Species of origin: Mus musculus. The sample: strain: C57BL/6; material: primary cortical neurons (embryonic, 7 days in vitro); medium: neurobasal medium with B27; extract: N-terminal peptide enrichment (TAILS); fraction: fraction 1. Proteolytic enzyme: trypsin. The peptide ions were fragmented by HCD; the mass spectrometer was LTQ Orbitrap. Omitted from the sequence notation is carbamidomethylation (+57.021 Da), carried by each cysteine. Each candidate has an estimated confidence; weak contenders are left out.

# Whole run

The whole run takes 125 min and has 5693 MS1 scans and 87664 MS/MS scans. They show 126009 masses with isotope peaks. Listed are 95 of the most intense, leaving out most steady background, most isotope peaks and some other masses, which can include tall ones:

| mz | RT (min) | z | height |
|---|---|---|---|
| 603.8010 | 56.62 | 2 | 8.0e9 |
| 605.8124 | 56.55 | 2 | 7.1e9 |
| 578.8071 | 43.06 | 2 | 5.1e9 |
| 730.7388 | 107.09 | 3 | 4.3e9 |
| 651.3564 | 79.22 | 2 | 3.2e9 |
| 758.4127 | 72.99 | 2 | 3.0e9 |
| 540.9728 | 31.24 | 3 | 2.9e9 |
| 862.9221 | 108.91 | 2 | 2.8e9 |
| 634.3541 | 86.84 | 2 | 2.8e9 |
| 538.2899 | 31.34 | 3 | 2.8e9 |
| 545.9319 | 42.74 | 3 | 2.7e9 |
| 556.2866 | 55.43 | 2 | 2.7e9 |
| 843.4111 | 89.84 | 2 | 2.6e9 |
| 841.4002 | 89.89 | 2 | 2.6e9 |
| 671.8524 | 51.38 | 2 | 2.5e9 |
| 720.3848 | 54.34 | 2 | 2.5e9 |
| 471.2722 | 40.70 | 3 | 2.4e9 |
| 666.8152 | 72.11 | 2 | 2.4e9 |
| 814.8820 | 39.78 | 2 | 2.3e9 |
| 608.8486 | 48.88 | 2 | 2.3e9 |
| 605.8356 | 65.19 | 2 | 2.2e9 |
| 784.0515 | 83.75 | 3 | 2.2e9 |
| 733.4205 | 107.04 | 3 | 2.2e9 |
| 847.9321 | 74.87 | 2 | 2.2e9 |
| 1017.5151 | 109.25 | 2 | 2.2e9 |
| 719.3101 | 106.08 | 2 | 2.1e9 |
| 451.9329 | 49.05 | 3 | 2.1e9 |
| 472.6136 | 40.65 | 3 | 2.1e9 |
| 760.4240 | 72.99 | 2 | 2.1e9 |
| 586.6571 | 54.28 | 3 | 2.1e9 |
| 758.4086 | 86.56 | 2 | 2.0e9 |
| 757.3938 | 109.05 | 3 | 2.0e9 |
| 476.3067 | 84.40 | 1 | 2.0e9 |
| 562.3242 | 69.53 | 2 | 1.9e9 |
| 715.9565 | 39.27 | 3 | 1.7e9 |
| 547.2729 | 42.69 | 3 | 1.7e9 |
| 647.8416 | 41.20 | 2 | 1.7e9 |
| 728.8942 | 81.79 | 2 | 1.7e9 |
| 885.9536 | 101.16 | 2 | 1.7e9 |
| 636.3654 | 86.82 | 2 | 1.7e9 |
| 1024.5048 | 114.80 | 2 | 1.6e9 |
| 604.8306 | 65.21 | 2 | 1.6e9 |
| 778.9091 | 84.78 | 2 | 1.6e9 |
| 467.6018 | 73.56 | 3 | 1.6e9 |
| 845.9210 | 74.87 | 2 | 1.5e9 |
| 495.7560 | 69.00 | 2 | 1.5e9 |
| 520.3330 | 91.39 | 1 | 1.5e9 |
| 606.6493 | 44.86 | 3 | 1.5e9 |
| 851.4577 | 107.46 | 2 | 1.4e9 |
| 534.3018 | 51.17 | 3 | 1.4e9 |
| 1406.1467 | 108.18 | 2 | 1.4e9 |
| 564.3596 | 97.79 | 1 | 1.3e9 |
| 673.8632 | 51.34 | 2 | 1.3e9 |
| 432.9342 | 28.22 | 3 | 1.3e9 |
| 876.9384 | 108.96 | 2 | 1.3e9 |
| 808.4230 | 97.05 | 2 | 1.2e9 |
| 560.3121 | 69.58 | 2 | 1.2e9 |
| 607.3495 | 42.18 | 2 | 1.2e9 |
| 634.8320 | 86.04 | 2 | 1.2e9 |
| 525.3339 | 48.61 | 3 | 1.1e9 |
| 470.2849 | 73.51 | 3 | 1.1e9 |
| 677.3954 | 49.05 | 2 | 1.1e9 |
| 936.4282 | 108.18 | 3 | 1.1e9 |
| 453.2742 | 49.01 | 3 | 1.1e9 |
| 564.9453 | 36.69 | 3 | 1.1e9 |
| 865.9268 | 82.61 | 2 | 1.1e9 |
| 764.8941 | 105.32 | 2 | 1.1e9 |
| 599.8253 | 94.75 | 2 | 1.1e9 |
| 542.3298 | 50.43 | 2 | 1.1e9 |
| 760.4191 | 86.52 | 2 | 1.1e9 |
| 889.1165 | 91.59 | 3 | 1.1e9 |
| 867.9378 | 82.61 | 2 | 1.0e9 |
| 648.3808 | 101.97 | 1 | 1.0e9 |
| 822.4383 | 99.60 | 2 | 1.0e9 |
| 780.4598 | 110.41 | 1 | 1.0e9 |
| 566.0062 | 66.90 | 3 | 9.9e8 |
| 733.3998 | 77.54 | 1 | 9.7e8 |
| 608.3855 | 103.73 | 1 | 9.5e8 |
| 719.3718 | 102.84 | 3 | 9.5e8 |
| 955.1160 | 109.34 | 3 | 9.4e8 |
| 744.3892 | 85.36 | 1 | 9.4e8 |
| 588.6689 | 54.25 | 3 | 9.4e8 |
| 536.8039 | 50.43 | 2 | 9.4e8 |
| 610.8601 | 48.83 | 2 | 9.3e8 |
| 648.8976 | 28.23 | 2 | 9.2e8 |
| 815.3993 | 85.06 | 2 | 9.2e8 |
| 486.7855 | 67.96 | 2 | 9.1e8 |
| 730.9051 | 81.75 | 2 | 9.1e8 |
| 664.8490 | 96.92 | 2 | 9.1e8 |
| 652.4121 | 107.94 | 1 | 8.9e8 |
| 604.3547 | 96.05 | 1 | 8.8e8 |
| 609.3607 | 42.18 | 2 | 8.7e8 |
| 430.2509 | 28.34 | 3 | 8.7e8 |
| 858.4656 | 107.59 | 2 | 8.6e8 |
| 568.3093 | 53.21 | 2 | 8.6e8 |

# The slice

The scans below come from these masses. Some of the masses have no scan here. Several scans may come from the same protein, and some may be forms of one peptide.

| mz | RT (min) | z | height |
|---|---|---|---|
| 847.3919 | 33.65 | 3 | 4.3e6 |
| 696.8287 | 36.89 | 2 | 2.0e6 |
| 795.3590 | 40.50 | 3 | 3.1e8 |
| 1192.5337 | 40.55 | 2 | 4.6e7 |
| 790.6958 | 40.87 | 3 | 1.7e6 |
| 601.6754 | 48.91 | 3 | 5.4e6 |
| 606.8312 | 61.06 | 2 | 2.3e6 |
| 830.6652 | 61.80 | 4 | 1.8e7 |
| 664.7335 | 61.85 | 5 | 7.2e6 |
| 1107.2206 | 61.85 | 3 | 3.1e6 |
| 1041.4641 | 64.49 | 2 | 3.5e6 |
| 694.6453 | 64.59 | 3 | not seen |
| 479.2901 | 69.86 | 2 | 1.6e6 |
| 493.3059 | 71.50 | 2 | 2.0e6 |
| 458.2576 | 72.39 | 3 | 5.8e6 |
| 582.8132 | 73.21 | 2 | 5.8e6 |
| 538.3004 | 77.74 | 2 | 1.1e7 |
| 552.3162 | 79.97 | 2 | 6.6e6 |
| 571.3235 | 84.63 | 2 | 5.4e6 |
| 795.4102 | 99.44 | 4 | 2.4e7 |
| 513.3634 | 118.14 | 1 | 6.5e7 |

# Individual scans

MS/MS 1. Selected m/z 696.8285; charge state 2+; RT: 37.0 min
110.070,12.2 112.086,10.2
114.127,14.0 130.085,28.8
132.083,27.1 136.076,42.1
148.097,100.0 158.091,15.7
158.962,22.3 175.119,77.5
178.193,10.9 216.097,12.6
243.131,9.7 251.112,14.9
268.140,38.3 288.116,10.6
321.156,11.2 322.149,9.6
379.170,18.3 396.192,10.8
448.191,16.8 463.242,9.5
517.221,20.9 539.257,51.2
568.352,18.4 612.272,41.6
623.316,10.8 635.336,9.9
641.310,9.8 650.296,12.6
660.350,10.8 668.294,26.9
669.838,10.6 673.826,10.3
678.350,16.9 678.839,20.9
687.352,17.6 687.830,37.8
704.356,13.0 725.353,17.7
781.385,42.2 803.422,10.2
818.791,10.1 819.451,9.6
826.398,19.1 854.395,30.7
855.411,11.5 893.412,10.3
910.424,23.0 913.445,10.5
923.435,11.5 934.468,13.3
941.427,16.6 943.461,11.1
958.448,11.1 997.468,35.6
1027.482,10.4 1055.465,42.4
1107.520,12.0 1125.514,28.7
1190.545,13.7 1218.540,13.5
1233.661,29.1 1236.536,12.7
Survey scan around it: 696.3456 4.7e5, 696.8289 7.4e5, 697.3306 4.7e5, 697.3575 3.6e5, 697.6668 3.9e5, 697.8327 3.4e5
Fragment assignments:
175.119 → y1
539.257 → y4
668.294 → y5
781.385 → y6
910.424 → y7
997.468 → y8
1125.514 → y9
641.310 → y10^2
268.140 → b2
396.192 → b3
612.272 → b5
725.353 → b6
854.395 → b7
941.427 → b8
1055.465 → b9
1218.540 → b10
158.091 → y1-NH3
321.156 → y2-NH3
650.296 → y5-H2O
893.412 → y7-NH3
1107.520 → y9-H2O
251.112 → b2-NH3
379.170 → b3-NH3
923.435 → b8-H2O
826.398 → a7
1027.482 → a9
1190.545 → a10
687.830 → precursor-H2O^2
216.097 → int. QS
243.131 → int. EL
112.086 → imm(R-NH3)
136.076 → imm(Y)
Assignment: [-17.0265]-QRQSELESNYR
Probability: 0.99

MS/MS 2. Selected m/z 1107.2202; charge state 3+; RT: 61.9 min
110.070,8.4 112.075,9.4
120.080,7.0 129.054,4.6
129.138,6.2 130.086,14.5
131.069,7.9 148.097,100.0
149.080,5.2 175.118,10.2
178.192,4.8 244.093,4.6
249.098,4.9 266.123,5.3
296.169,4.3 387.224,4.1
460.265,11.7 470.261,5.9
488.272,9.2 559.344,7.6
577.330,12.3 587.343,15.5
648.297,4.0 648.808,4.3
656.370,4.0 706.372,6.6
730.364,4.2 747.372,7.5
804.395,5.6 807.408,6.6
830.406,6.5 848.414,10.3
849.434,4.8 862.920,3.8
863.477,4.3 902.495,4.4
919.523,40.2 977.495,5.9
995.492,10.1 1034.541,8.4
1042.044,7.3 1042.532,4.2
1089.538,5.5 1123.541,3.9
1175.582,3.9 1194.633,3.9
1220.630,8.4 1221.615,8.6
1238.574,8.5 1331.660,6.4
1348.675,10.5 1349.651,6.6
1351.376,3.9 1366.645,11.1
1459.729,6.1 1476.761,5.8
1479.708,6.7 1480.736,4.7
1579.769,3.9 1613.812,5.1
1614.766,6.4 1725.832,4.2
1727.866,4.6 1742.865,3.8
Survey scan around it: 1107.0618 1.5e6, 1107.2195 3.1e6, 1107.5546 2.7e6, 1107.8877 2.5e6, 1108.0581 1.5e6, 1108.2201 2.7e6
Fragment assignments:
175.118 → y1
577.330 → y5
706.372 → y6
919.523 → y8
460.265 → y8^2
1034.541 → y9
1220.630 → y10
1348.675 → y11
1476.761 → y12
1613.812 → y13
807.408 → y13^2
977.495 → y16^2
387.224 → b3
488.272 → b4
587.343 → b5
747.372 → b6
848.414 → b7
995.492 → b8
1123.541 → b9
1238.574 → b10
648.297 → b11^2
1366.645 → b12
1479.708 → b13
902.495 → y8-NH3
1331.660 → y11-NH3
1459.729 → y12-NH3
730.364 → y12-NH3^2
862.920 → y14-NH3^2
470.261 → b4-H2O
830.406 → b7-H2O
129.138 → a1
559.344 → a5
244.093 → int. QD
266.123 → int. QH
110.070 → imm(H)
120.080 → imm(F)
Assignment: K[+28.0313]TETVCTFQDGALVQHQQWDGK[+28.0313]ESTITR
Probability: 0.75
Could also be: [+28.0313]-KTETVCTFQDGALVQHQQWDGK[+28.0313]ESTITR (confidence 0.10)
Localization is not certain.

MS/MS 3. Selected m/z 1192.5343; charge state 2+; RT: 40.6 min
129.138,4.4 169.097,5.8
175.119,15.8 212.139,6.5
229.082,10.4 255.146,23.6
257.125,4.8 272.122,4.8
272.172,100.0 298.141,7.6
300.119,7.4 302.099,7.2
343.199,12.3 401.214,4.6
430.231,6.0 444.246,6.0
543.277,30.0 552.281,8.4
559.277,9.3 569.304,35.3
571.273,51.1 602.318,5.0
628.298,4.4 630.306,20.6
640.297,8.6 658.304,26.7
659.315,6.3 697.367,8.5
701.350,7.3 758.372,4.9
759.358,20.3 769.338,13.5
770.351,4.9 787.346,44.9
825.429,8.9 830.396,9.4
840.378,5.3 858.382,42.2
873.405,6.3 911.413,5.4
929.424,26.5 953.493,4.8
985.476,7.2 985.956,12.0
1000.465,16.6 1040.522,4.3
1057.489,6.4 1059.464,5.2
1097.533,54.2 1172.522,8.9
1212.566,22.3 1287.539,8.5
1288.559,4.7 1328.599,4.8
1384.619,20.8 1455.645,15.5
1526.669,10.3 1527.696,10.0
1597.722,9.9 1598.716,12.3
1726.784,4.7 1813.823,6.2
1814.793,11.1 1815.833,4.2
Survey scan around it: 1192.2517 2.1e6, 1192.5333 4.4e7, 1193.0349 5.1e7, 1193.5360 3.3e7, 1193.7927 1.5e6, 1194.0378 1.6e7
Fragment assignments:
175.119 → y1
272.172 → y2
401.214 → y3
569.304 → y5
697.367 → y6
825.429 → y7
953.493 → y8
1040.522 → y9
1097.533 → y10
1212.566 → y11
1384.619 → y13
1455.645 → y14
1526.669 → y15
1597.722 → y16
1726.784 → y17
1813.823 → y18
571.273 → b5
658.304 → b6
787.346 → b7
858.382 → b8
929.424 → b9
1000.465 → b10
1057.489 → b11
1172.522 → b12
1287.539 → b13
255.146 → y2-NH3
552.281 → y5-NH3
640.297 → b6-H2O
769.338 → b7-H2O
840.378 → b8-H2O
911.413 → b9-H2O
543.277 → a5
630.306 → a6
759.358 → a7
830.396 → a8
169.097 → int. PA
257.125 → int. QQ
298.141 → int. PAE
302.099 → int. DAD
1598.716 → y16 13C
Assignment: ADADK[+70.0419]SEAAAGDDGSQQQPAEPR
Probability: 0.65

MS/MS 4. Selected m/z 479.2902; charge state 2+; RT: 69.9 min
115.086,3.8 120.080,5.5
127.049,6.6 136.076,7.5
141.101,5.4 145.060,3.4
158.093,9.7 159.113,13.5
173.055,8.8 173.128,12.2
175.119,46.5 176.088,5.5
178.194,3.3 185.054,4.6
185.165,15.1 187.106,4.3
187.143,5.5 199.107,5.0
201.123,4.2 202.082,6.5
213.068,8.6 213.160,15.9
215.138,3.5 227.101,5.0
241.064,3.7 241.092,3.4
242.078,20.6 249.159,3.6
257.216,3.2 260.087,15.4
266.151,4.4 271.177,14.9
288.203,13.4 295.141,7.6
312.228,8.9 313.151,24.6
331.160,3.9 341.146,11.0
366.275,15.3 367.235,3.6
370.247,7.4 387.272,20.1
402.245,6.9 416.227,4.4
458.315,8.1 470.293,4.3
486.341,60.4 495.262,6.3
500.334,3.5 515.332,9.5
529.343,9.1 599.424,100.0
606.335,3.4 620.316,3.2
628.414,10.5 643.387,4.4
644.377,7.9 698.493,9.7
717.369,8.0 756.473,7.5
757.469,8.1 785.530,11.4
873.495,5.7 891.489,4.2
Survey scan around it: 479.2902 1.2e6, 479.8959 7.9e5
Fragment assignments:
175.119 → y1
288.203 → y2
387.272 → y3
486.341 → y4
599.424 → y5
698.493 → y6
785.530 → y7
173.055 → b2
260.087 → b3
158.093 → y1-NH3
271.177 → y2-NH3
370.247 → y3-NH3
242.078 → b3-H2O
341.146 → b4-H2O
145.060 → a2
159.113 → int. SV-CO
185.165 → int. VI-CO
187.106 → int. SV
213.160 → int. VI
312.228 → int. VIV
Assignment: GDSVIVVLR
Probability: 0.99

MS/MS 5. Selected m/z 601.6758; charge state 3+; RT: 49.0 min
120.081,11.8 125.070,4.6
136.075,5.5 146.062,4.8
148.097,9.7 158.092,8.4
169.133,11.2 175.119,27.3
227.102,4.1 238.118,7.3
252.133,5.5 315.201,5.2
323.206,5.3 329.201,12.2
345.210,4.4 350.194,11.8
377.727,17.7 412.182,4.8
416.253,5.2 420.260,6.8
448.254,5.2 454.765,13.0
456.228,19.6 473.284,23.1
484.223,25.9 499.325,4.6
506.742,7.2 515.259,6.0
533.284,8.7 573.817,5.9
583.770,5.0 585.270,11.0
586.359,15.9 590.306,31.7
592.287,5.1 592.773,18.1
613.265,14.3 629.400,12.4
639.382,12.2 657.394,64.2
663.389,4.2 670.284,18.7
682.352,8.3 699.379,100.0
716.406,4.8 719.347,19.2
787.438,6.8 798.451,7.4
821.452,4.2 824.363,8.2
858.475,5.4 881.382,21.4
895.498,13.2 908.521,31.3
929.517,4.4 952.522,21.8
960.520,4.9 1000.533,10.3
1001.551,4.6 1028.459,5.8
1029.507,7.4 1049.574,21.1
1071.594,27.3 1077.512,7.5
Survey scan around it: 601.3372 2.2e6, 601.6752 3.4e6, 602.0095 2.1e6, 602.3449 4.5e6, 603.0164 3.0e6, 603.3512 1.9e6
Fragment assignments:
175.119 → y1
473.284 → y4
699.379 → y6
350.194 → y6^2
798.451 → y7
895.498 → y8
448.254 → y8^2
952.522 → y9
1049.574 → y10
573.817 → y11^2
499.325 → b5
586.359 → b6
657.394 → b7
329.201 → b7^2
377.727 → b8^2
908.521 → b10
454.765 → b10^2
158.092 → y1-NH3
682.352 → y6-NH3
639.382 → b7-H2O
629.400 → a7
227.102 → int. PE
252.133 → int. PPG
412.182 → int. PEGQ
Assignment: [+28.0313]-SLGK[+28.0313]GSAPPGPVPEGQIR
Probability: 0.90

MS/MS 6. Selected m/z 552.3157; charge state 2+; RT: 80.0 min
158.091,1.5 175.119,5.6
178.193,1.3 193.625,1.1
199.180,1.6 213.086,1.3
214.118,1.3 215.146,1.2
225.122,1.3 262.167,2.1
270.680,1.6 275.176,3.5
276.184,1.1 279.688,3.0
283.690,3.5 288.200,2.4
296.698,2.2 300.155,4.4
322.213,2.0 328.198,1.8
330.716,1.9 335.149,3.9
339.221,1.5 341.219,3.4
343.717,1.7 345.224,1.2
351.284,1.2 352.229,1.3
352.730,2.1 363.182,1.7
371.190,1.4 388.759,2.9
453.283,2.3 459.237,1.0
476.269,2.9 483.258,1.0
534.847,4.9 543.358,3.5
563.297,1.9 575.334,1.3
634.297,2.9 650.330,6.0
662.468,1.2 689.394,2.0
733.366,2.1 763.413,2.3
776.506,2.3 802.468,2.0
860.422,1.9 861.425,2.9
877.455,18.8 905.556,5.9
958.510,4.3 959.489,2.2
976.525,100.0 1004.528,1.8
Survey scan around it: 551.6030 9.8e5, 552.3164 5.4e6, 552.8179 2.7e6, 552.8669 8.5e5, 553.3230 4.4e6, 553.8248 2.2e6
Fragment assignments:
175.119 → y1
345.224 → y3
476.269 → y4
563.297 → y5
650.330 → y6
763.413 → y7
877.455 → y8
976.525 → y9
341.219 → b3
158.091 → y1-NH3
328.198 → y3-NH3
459.237 → y4-NH3
860.422 → y8-NH3
958.510 → y9-H2O
959.489 → y9-NH3
199.180 → a2
214.118 → int. VN
Assignment: [+28.0313]-VVNISSMLGR
Probability: 0.90

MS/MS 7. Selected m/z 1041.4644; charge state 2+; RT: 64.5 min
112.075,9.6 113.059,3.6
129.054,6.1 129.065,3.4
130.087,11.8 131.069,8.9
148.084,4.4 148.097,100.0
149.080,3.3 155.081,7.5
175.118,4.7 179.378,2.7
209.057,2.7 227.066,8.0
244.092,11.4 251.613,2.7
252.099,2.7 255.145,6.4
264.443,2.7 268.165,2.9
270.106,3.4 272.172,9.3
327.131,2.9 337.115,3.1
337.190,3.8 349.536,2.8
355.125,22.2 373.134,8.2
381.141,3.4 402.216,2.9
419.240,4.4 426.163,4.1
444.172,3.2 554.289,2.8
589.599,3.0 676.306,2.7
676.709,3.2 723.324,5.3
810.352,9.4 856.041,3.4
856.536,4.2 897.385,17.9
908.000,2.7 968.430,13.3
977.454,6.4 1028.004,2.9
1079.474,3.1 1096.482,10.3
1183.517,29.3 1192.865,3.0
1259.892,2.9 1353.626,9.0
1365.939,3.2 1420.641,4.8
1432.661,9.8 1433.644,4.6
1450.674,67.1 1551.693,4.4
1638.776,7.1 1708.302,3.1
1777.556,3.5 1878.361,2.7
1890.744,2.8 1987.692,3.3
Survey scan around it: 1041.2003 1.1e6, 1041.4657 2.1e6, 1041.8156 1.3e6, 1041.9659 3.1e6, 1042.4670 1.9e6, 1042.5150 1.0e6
Fragment assignments:
175.118 → y1
272.172 → y2
419.240 → y3
723.324 → y6
810.352 → y7
897.385 → y8
968.430 → y9
1096.482 → y10
1183.517 → y11
1353.626 → y13
1450.674 → y14
1638.776 → y16
373.134 → b3
444.172 → b4
255.145 → y2-NH3
402.216 → y3-NH3
1079.474 → y10-NH3
1432.661 → y14-H2O
1433.644 → y14-NH3
227.066 → b2-H2O
355.125 → b3-H2O
426.163 → b4-H2O
155.081 → int. PG
244.092 → int. DQ
268.165 → int. PGL
554.289 → int. PGLSQA
Assignment: EDQASTPGLSQASSGSCFPR
Probability: 0.99

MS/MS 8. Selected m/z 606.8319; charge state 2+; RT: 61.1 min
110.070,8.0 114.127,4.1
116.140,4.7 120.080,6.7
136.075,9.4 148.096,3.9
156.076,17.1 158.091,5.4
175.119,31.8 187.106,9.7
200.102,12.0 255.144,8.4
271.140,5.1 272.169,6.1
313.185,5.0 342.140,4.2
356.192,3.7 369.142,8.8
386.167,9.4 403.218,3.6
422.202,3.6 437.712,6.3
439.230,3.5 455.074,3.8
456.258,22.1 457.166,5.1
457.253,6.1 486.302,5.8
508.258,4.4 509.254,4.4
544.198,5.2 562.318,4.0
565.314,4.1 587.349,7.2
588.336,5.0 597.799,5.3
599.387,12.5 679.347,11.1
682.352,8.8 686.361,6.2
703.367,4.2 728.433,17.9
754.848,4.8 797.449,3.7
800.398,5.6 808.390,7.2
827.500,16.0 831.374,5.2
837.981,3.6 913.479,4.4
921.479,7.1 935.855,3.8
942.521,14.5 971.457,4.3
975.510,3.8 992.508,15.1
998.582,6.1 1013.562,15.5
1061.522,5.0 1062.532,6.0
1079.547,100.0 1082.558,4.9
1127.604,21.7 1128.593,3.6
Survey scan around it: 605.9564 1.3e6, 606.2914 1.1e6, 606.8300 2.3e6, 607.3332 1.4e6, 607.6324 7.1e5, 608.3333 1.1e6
Fragment assignments:
175.119 → y1
565.314 → y4
679.347 → y5
808.390 → y6
921.479 → y7
992.508 → y8
1079.547 → y9
158.091 → y1-NH3
1061.522 → y9-H2O
1062.532 → y9-NH3
136.075 → imm(Y)
Assignment: [+32.0564]-TSALENYINR
Probability: 0.90

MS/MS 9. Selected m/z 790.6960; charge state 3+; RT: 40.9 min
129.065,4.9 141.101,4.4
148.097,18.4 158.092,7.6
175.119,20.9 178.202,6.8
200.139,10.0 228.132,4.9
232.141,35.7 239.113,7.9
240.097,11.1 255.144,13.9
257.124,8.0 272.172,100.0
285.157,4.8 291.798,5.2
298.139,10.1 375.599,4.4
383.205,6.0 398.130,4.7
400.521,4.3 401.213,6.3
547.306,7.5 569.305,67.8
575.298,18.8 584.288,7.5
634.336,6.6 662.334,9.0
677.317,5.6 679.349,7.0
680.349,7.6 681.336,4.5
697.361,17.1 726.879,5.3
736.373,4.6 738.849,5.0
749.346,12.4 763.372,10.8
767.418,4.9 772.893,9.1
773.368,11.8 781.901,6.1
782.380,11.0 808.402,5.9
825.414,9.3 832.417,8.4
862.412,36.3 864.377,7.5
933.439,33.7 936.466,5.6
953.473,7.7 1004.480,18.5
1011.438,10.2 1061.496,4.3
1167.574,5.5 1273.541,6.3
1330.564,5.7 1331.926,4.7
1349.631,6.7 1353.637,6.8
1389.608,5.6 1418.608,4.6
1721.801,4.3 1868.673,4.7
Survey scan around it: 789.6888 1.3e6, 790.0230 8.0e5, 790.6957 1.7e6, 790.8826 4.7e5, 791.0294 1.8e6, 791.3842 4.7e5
Fragment assignments:
175.119 → y1
272.172 → y2
401.213 → y3
569.305 → y5
285.157 → y5^2
697.361 → y6
825.414 → y7
953.473 → y8
773.368 → b7
1273.541 → b13
1330.564 → b14
158.092 → y1-NH3
255.144 → y2-NH3
383.205 → y3-H2O
679.349 → y6-H2O
808.402 → y7-NH3
936.466 → y8-NH3
129.065 → int. AG
257.124 → int. QQ
298.139 → int. PAE
Assignment: [+28.0313]-ADADK[+28.0313]SEAAAGDDGSQQQPAEPR
Probability: 0.40

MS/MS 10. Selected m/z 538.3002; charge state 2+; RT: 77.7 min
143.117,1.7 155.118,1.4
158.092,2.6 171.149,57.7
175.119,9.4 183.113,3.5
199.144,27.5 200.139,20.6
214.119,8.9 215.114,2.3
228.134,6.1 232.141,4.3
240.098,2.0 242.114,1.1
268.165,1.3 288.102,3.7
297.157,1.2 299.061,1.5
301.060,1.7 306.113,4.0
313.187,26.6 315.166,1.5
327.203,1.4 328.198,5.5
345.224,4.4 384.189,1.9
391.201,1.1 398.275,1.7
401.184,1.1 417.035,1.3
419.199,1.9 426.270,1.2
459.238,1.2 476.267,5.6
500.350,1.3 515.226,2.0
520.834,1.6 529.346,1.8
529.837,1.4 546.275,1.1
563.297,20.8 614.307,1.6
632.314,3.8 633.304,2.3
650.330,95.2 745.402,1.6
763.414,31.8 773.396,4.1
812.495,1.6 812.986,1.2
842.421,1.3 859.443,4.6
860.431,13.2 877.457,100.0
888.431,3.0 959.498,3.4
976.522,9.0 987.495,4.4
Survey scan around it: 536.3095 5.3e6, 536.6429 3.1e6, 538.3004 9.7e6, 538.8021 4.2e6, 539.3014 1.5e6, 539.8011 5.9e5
Relative to scan 6, this peptide measures about 28.03 Da lighter. The peaks in common include that scan's y1, y3, y4, y5, y6, y7, y8 and y9. Moved by the same mass: that scan's b3 to 313.187.
Fragment assignments:
175.119 → y1
232.141 → y2
345.224 → y3
476.267 → y4
563.297 → y5
650.330 → y6
763.414 → y7
877.457 → y8
976.522 → y9
199.144 → b2
313.187 → b3
426.270 → b4
158.092 → y1-NH3
215.114 → y2-NH3
328.198 → y3-NH3
459.238 → y4-NH3
546.275 → y5-NH3
632.314 → y6-H2O
633.304 → y6-NH3
745.402 → y7-H2O
859.443 → y8-H2O
860.431 → y8-NH3
959.498 → y9-NH3
171.149 → a2
398.275 → a4
200.139 → int. NI-CO
214.119 → int. VN
228.134 → int. NI
288.102 → int. SSM-H2O
297.157 → int. NIS-H2O
306.113 → int. SSM
315.166 → int. NIS
327.203 → int. VNI
419.199 → int. ISSM
Assignment: VVNISSMLGR
Probability: 0.99

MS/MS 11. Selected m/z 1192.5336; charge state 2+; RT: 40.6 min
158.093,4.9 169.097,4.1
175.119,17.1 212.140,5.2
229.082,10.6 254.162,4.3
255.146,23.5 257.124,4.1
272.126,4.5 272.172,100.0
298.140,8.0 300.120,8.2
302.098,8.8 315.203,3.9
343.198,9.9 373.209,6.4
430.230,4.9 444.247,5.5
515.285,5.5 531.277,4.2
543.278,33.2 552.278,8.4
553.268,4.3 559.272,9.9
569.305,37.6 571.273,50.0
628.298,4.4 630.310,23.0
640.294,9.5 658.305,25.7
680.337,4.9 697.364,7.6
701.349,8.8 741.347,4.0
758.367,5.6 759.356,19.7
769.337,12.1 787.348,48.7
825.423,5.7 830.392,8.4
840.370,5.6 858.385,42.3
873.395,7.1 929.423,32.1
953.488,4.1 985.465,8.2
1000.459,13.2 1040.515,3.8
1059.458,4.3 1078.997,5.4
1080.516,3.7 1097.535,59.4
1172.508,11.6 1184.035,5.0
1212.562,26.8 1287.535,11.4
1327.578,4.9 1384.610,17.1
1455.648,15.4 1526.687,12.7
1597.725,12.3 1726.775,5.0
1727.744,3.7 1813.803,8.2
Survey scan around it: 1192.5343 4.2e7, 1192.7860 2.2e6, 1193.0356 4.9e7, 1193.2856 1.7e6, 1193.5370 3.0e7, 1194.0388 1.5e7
Fragment assignments:
175.119 → y1
272.172 → y2
569.305 → y5
697.364 → y6
825.423 → y7
953.488 → y8
1040.515 → y9
1097.535 → y10
1212.562 → y11
1327.578 → y12
1384.610 → y13
1455.648 → y14
1526.687 → y15
1597.725 → y16
1726.775 → y17
1813.803 → y18
571.273 → b5
658.305 → b6
787.348 → b7
858.385 → b8
929.423 → b9
1000.459 → b10
1172.508 → b12
1287.535 → b13
158.093 → y1-NH3
254.162 → y2-H2O
255.146 → y2-NH3
552.278 → y5-NH3
680.337 → y6-NH3
1080.516 → y10-NH3
640.294 → b6-H2O
769.337 → b7-H2O
840.370 → b8-H2O
543.278 → a5
630.310 → a6
759.356 → a7
830.392 → a8
169.097 → int. PA
257.124 → int. QQ
272.126 → int. EAA
298.140 → int. PAE
302.098 → int. DAD
Assignment: ADADK[+70.0419]SEAAAGDDGSQQQPAEPR
Probability: 0.85

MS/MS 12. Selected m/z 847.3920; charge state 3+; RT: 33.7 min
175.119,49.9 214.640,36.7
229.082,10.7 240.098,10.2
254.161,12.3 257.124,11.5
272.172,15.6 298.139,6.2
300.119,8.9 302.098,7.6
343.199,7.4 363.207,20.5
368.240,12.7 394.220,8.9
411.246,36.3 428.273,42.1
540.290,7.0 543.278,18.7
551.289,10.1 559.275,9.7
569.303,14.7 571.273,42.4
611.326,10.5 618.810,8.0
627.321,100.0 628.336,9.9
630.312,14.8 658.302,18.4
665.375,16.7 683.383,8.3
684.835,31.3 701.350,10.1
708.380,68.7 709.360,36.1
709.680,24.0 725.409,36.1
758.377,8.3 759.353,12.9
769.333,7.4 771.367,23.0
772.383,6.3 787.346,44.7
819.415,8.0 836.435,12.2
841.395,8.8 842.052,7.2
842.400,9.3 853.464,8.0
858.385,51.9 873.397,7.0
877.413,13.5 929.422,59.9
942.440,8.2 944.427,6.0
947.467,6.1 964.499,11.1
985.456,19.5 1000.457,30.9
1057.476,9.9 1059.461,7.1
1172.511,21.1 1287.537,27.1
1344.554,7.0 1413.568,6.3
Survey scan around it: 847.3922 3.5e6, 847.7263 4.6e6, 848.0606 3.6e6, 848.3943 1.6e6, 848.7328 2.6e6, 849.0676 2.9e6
Fragment assignments: no ion series assigned
Assignment: unassigned

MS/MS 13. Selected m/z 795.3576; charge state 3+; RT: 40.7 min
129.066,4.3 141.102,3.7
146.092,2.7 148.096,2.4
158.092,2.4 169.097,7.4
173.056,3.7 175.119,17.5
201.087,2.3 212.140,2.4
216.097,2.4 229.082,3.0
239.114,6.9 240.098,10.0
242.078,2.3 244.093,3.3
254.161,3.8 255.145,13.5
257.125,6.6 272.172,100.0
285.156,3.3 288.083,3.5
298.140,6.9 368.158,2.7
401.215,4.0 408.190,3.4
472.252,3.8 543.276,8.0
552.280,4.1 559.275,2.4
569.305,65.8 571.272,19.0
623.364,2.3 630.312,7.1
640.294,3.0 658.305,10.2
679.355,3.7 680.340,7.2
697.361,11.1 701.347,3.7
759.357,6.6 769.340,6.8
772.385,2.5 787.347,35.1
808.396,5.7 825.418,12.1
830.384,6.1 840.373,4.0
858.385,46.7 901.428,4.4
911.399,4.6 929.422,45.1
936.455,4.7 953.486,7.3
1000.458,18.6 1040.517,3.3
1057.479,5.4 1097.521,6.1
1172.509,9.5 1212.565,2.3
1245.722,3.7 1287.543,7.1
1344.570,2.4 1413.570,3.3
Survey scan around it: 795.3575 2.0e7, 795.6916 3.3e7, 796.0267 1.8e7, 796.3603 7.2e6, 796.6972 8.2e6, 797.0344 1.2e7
Same neutral mass as scan 11, in a different charge state and at about the same time. Recurring here: that scan's y1, y2, y5, y6, y7, y8, y9 and y11.
Fragment assignments:
175.119 → y1
272.172 → y2
401.215 → y3
472.252 → y4
569.305 → y5
285.156 → y5^2
697.361 → y6
825.418 → y7
953.486 → y8
1040.517 → y9
1212.565 → y11
571.272 → b5
658.305 → b6
787.347 → b7
858.385 → b8
929.422 → b9
1000.458 → b10
1057.479 → b11
1172.509 → b12
1287.543 → b13
158.092 → y1-NH3
254.161 → y2-H2O
255.145 → y2-NH3
552.280 → y5-NH3
679.355 → y6-H2O
680.340 → y6-NH3
808.396 → y7-NH3
936.455 → y8-NH3
240.098 → b3-H2O
640.294 → b6-H2O
769.340 → b7-H2O
840.373 → b8-H2O
1413.570 → b15-H2O
543.276 → a5
630.312 → a6
759.357 → a7
901.428 → a9
129.066 → int. AG
141.102 → int. PA-CO
169.097 → int. PA
173.056 → int. GD
201.087 → int. EA
216.097 → int. SQ
244.093 → int. AGD
257.125 → int. QQ
288.083 → int. GDD
298.140 → int. PAE
Assignment: ADADK[+70.0419]SEAAAGDDGSQQQPAEPR
Probability: 0.75

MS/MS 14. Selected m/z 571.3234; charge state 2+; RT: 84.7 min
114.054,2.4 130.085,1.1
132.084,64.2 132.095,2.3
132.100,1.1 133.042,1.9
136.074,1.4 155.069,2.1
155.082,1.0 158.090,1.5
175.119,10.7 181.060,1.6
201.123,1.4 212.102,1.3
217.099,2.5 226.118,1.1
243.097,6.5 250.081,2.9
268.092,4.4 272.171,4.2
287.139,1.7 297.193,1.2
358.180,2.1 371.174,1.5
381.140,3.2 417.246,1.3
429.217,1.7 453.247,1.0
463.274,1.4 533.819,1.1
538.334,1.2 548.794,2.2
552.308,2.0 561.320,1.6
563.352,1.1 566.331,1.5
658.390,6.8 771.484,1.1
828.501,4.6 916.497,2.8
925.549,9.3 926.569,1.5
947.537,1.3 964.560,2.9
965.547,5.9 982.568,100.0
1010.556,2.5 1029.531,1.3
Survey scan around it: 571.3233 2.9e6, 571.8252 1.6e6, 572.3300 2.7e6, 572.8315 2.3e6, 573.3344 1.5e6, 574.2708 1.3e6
Fragment assignments:
175.119 → y1
417.246 → y3
658.390 → y6
828.501 → y8
925.549 → y9
463.274 → y9^2
982.568 → y10
217.099 → b2
371.174 → b4
158.090 → y1-NH3
287.139 → y2-NH3
964.560 → y10-H2O
965.547 → y10-NH3
132.084 → a1
155.082 → int. GP
212.102 → int. GPG
Assignment: [+28.0313]-MGPGIGAILER
Probability: 0.90

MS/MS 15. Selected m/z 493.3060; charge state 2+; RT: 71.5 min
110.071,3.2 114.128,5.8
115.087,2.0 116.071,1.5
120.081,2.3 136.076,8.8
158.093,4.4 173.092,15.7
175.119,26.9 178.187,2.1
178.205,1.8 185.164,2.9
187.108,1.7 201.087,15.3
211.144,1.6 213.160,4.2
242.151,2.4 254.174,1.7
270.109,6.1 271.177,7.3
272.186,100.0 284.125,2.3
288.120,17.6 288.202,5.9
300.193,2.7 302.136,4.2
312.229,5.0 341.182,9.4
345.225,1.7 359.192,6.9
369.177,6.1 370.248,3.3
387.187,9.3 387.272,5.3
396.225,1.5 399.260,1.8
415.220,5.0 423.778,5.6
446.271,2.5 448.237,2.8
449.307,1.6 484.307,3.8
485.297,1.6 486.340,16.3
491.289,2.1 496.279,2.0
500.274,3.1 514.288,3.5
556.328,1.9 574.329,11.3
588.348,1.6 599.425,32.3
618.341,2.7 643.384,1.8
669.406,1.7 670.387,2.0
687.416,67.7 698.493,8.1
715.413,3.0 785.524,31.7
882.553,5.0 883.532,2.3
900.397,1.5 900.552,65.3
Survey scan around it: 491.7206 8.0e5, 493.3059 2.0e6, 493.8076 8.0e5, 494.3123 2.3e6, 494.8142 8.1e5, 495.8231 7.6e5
Compared with scan 4, this peptide measures about 28.03 Da heavier. Recurring here: scan 4's y1, y2, y3, y4, y5, y6 and y7. Moved by the same mass: that scan's b2 to 201.087, b3 to 288.120.
Fragment assignments:
175.119 → y1
288.202 → y2
387.272 → y3
486.340 → y4
599.425 → y5
698.493 → y6
785.524 → y7
900.552 → y8
201.087 → b2
288.120 → b3
387.187 → b4
500.274 → b5
158.093 → y1-NH3
271.177 → y2-NH3
370.248 → y3-NH3
883.532 → y8-NH3
270.109 → b3-H2O
369.177 → b4-H2O
173.092 → a2
359.192 → a4
185.164 → int. VI-CO
187.108 → int. SV
213.160 → int. VI
284.125 → int. DSV-H2O
300.193 → int. SVI
302.136 → int. DSV
312.229 → int. VIV
399.260 → int. SVIV
415.220 → int. DSVI
Assignment: [+28.0313]-GDSVIVVLR
Probability: 0.90

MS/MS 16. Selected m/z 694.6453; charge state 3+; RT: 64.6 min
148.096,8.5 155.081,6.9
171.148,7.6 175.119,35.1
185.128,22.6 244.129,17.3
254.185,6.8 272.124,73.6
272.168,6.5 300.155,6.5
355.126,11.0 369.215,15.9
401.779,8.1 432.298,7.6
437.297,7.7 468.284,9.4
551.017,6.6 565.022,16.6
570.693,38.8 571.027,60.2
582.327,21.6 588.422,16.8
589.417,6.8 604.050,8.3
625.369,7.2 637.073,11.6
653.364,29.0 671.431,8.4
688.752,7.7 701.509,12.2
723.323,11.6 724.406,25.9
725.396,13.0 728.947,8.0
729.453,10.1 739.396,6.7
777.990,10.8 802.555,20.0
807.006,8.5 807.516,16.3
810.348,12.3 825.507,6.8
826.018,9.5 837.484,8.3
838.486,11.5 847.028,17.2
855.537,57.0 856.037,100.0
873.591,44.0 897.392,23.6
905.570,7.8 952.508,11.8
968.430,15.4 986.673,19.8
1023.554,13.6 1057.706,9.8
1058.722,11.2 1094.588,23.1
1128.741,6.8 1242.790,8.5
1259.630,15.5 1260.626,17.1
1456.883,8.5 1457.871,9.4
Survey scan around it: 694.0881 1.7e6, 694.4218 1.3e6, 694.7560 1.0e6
Same neutral mass as scan 7, at another charge and at about the same time. Shared peaks include that scan's y1, y2, y6, y7, y8 and y9.
Fragment assignments:
175.119 → y1
272.168 → y2
723.323 → y6
810.348 → y7
897.392 → y8
968.430 → y9
355.126 → b3-H2O
Assignment: EDQASTPGLSQASSGSCFPR
Probability: 0.90

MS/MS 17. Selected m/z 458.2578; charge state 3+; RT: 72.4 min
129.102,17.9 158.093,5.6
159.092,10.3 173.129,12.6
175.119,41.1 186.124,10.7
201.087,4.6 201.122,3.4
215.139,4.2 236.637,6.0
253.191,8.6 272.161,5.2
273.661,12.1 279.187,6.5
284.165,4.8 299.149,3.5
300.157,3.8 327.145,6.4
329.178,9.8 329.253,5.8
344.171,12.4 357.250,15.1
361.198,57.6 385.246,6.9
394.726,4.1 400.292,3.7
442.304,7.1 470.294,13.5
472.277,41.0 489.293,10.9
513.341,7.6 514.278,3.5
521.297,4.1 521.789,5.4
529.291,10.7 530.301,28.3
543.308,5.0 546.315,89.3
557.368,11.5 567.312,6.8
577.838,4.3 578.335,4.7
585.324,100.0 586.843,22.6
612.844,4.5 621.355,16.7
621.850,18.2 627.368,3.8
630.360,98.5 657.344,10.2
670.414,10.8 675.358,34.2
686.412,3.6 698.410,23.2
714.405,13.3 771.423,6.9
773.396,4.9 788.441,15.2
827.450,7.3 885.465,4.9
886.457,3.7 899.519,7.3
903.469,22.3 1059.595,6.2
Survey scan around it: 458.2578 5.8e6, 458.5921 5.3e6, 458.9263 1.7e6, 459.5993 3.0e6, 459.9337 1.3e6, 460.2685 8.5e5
Fragment assignments:
175.119 → y1
361.198 → y2
489.293 → y3
546.315 → y4
273.661 → y4^2
675.358 → y5
788.441 → y6
394.726 → y6^2
903.469 → y7
272.161 → b3
470.294 → b4
585.324 → b5
698.410 → b6
827.450 → b7
158.093 → y1-NH3
344.171 → y2-NH3
236.637 → y3-NH3^2
529.291 → y4-NH3
657.344 → y5-H2O
329.178 → y5-H2O^2
885.465 → y7-H2O
567.312 → b5-H2O
442.304 → a4
670.414 → a6
173.129 → int. SL-CO
186.124 → int. GK
201.122 → int. SL
300.157 → int. LEG
159.092 → imm(W)
Assignment: ASLK[+70.0419]DLEGKWR
Probability: 0.30

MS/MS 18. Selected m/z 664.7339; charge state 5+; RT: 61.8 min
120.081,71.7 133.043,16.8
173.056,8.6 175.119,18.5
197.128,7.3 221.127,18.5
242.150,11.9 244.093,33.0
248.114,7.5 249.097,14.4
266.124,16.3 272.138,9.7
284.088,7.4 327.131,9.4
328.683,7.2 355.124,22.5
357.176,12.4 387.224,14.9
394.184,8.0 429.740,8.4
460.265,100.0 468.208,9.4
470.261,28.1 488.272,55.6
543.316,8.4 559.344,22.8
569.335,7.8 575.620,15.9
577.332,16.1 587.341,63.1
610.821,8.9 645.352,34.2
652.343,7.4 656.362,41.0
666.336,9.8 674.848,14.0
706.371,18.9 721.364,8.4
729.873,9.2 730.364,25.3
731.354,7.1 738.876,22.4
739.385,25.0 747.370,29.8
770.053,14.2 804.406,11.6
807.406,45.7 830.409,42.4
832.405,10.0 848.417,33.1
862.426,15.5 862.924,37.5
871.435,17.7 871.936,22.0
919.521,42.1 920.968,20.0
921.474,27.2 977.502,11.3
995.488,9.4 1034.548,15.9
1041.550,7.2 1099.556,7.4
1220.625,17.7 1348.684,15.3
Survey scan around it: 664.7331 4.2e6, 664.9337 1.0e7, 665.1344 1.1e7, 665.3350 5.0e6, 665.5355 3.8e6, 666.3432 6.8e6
Fragment assignments:
175.119 → y1
577.332 → y5
706.371 → y6
919.521 → y8
460.265 → y8^2
1034.548 → y9
1220.625 → y10
610.821 → y10^2
1348.684 → y11
674.848 → y11^2
738.876 → y12^2
807.406 → y13^2
871.435 → y14^2
920.968 → y15^2
977.502 → y16^2
1041.550 → y18^2
387.224 → b3
488.272 → b4
587.341 → b5
747.370 → b6
848.417 → b7
995.488 → b8
666.336 → y11-NH3^2
729.873 → y12-H2O^2
730.364 → y12-NH3^2
862.426 → y14-H2O^2
862.924 → y14-NH3^2
470.261 → b4-H2O
569.335 → b5-H2O
830.409 → b7-H2O
731.354 → b13-H2O^2
559.344 → a5
173.056 → int. DG
242.150 → int. GAL
244.093 → int. QD
266.124 → int. QH
357.176 → int. DGAL
394.184 → int. QHQ
120.081 → imm(F)
133.043 → imm(C(cam))
871.936 → y14^2 13C
921.474 → y15^2 13C
Assignment: K[+28.0313]TETVCTFQDGALVQHQQWDGK[+28.0313]ESTITR
Probability: 0.85

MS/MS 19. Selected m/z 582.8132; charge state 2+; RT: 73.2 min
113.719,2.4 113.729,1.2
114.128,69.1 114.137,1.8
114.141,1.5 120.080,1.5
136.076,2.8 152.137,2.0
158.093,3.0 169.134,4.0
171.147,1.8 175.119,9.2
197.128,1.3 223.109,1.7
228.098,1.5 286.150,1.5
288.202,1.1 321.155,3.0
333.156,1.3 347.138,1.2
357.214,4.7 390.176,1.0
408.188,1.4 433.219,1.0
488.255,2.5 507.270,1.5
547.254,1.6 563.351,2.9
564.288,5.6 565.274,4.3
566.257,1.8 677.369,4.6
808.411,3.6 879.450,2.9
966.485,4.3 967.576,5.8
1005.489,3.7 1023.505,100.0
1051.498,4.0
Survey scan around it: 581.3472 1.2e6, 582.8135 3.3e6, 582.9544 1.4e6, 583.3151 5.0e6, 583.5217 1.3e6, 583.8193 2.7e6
Fragment assignments:
175.119 → y1
507.270 → y5
564.288 → y6
677.369 → y7
808.411 → y8
879.450 → y9
966.485 → y10
1023.505 → y11
357.214 → b4
488.255 → b5
158.093 → y1-NH3
286.150 → y3-NH3
433.219 → y4-NH3
1005.489 → y11-H2O
114.128 → a1
171.147 → a2
333.156 → int. GGFA
347.138 → int. GSAM
120.080 → imm(F)
Assignment: [+28.0313]-LGSAMIGGFAGR
Probability: 0.90

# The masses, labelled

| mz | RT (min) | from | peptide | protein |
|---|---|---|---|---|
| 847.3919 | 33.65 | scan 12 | no label | - |
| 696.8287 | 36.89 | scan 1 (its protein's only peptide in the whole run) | [-17.0265]-QRQSELESNYR | Os9 (rests on one peptide) |
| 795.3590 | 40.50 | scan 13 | ADADK[+70.0419]SEAAAGDDGSQQQPAEPR (uncertain) | Myef2, if the peptide is right |
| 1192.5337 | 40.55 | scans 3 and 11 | ADADK[+70.0419]SEAAAGDDGSQQQPAEPR | Myef2 |
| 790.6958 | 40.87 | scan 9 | [+28.0313]-ADADK[+28.0313]SEAAAGDDGSQQQPAEPR (only a guess) | Myef2, if the peptide is right |
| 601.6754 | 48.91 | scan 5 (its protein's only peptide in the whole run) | [+28.0313]-SLGK[+28.0313]GSAPPGPVPEGQIR | Gsto1 (rests on one peptide) |
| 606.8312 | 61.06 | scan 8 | [+32.0564]-TSALENYINR | Lsm8 |
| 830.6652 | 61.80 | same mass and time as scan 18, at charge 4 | K[+28.0313]TETVCTFQDGALVQHQQWDGK[+28.0313]ESTITR | Fabp5 |
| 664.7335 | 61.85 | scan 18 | K[+28.0313]TETVCTFQDGALVQHQQWDGK[+28.0313]ESTITR | Fabp5 |
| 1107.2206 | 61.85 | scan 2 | K[+28.0313]TETVCTFQDGALVQHQQWDGK[+28.0313]ESTITR (site uncertain) | Fabp5 |
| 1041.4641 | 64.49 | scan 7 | EDQASTPGLSQASSGSCFPR | Sugp2 |
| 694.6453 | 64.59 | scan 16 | EDQASTPGLSQASSGSCFPR | Sugp2 |
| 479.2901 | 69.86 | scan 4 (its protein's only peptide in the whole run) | GDSVIVVLR | Snrpd2 (rests on one peptide) |
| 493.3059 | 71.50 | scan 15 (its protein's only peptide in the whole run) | [+28.0313]-GDSVIVVLR | Snrpd2 (rests on one peptide) |
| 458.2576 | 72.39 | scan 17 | ASLK[+70.0419]DLEGKWR (only a guess) | Fabp5, if the peptide is right |
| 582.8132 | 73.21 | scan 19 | [+28.0313]-LGSAMIGGFAGR | Myef2 |
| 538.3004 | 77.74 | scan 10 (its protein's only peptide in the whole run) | VVNISSMLGR | Bdh1 (rests on one peptide) |
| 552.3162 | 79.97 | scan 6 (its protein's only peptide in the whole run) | [+28.0313]-VVNISSMLGR | Bdh1 (rests on one peptide) |
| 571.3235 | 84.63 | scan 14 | [+28.0313]-MGPGIGAILER | Myef2 |
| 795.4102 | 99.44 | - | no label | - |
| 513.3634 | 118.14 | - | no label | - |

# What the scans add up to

- Scans 11, 14 and 19: 3 peptides of Myelin expression factor 2 (Myef2, Q8C854). These scans cover residues 2-24, 426-437 and 478-488 of its 591 residues. Scans 3, 9 and 13 may belong here too.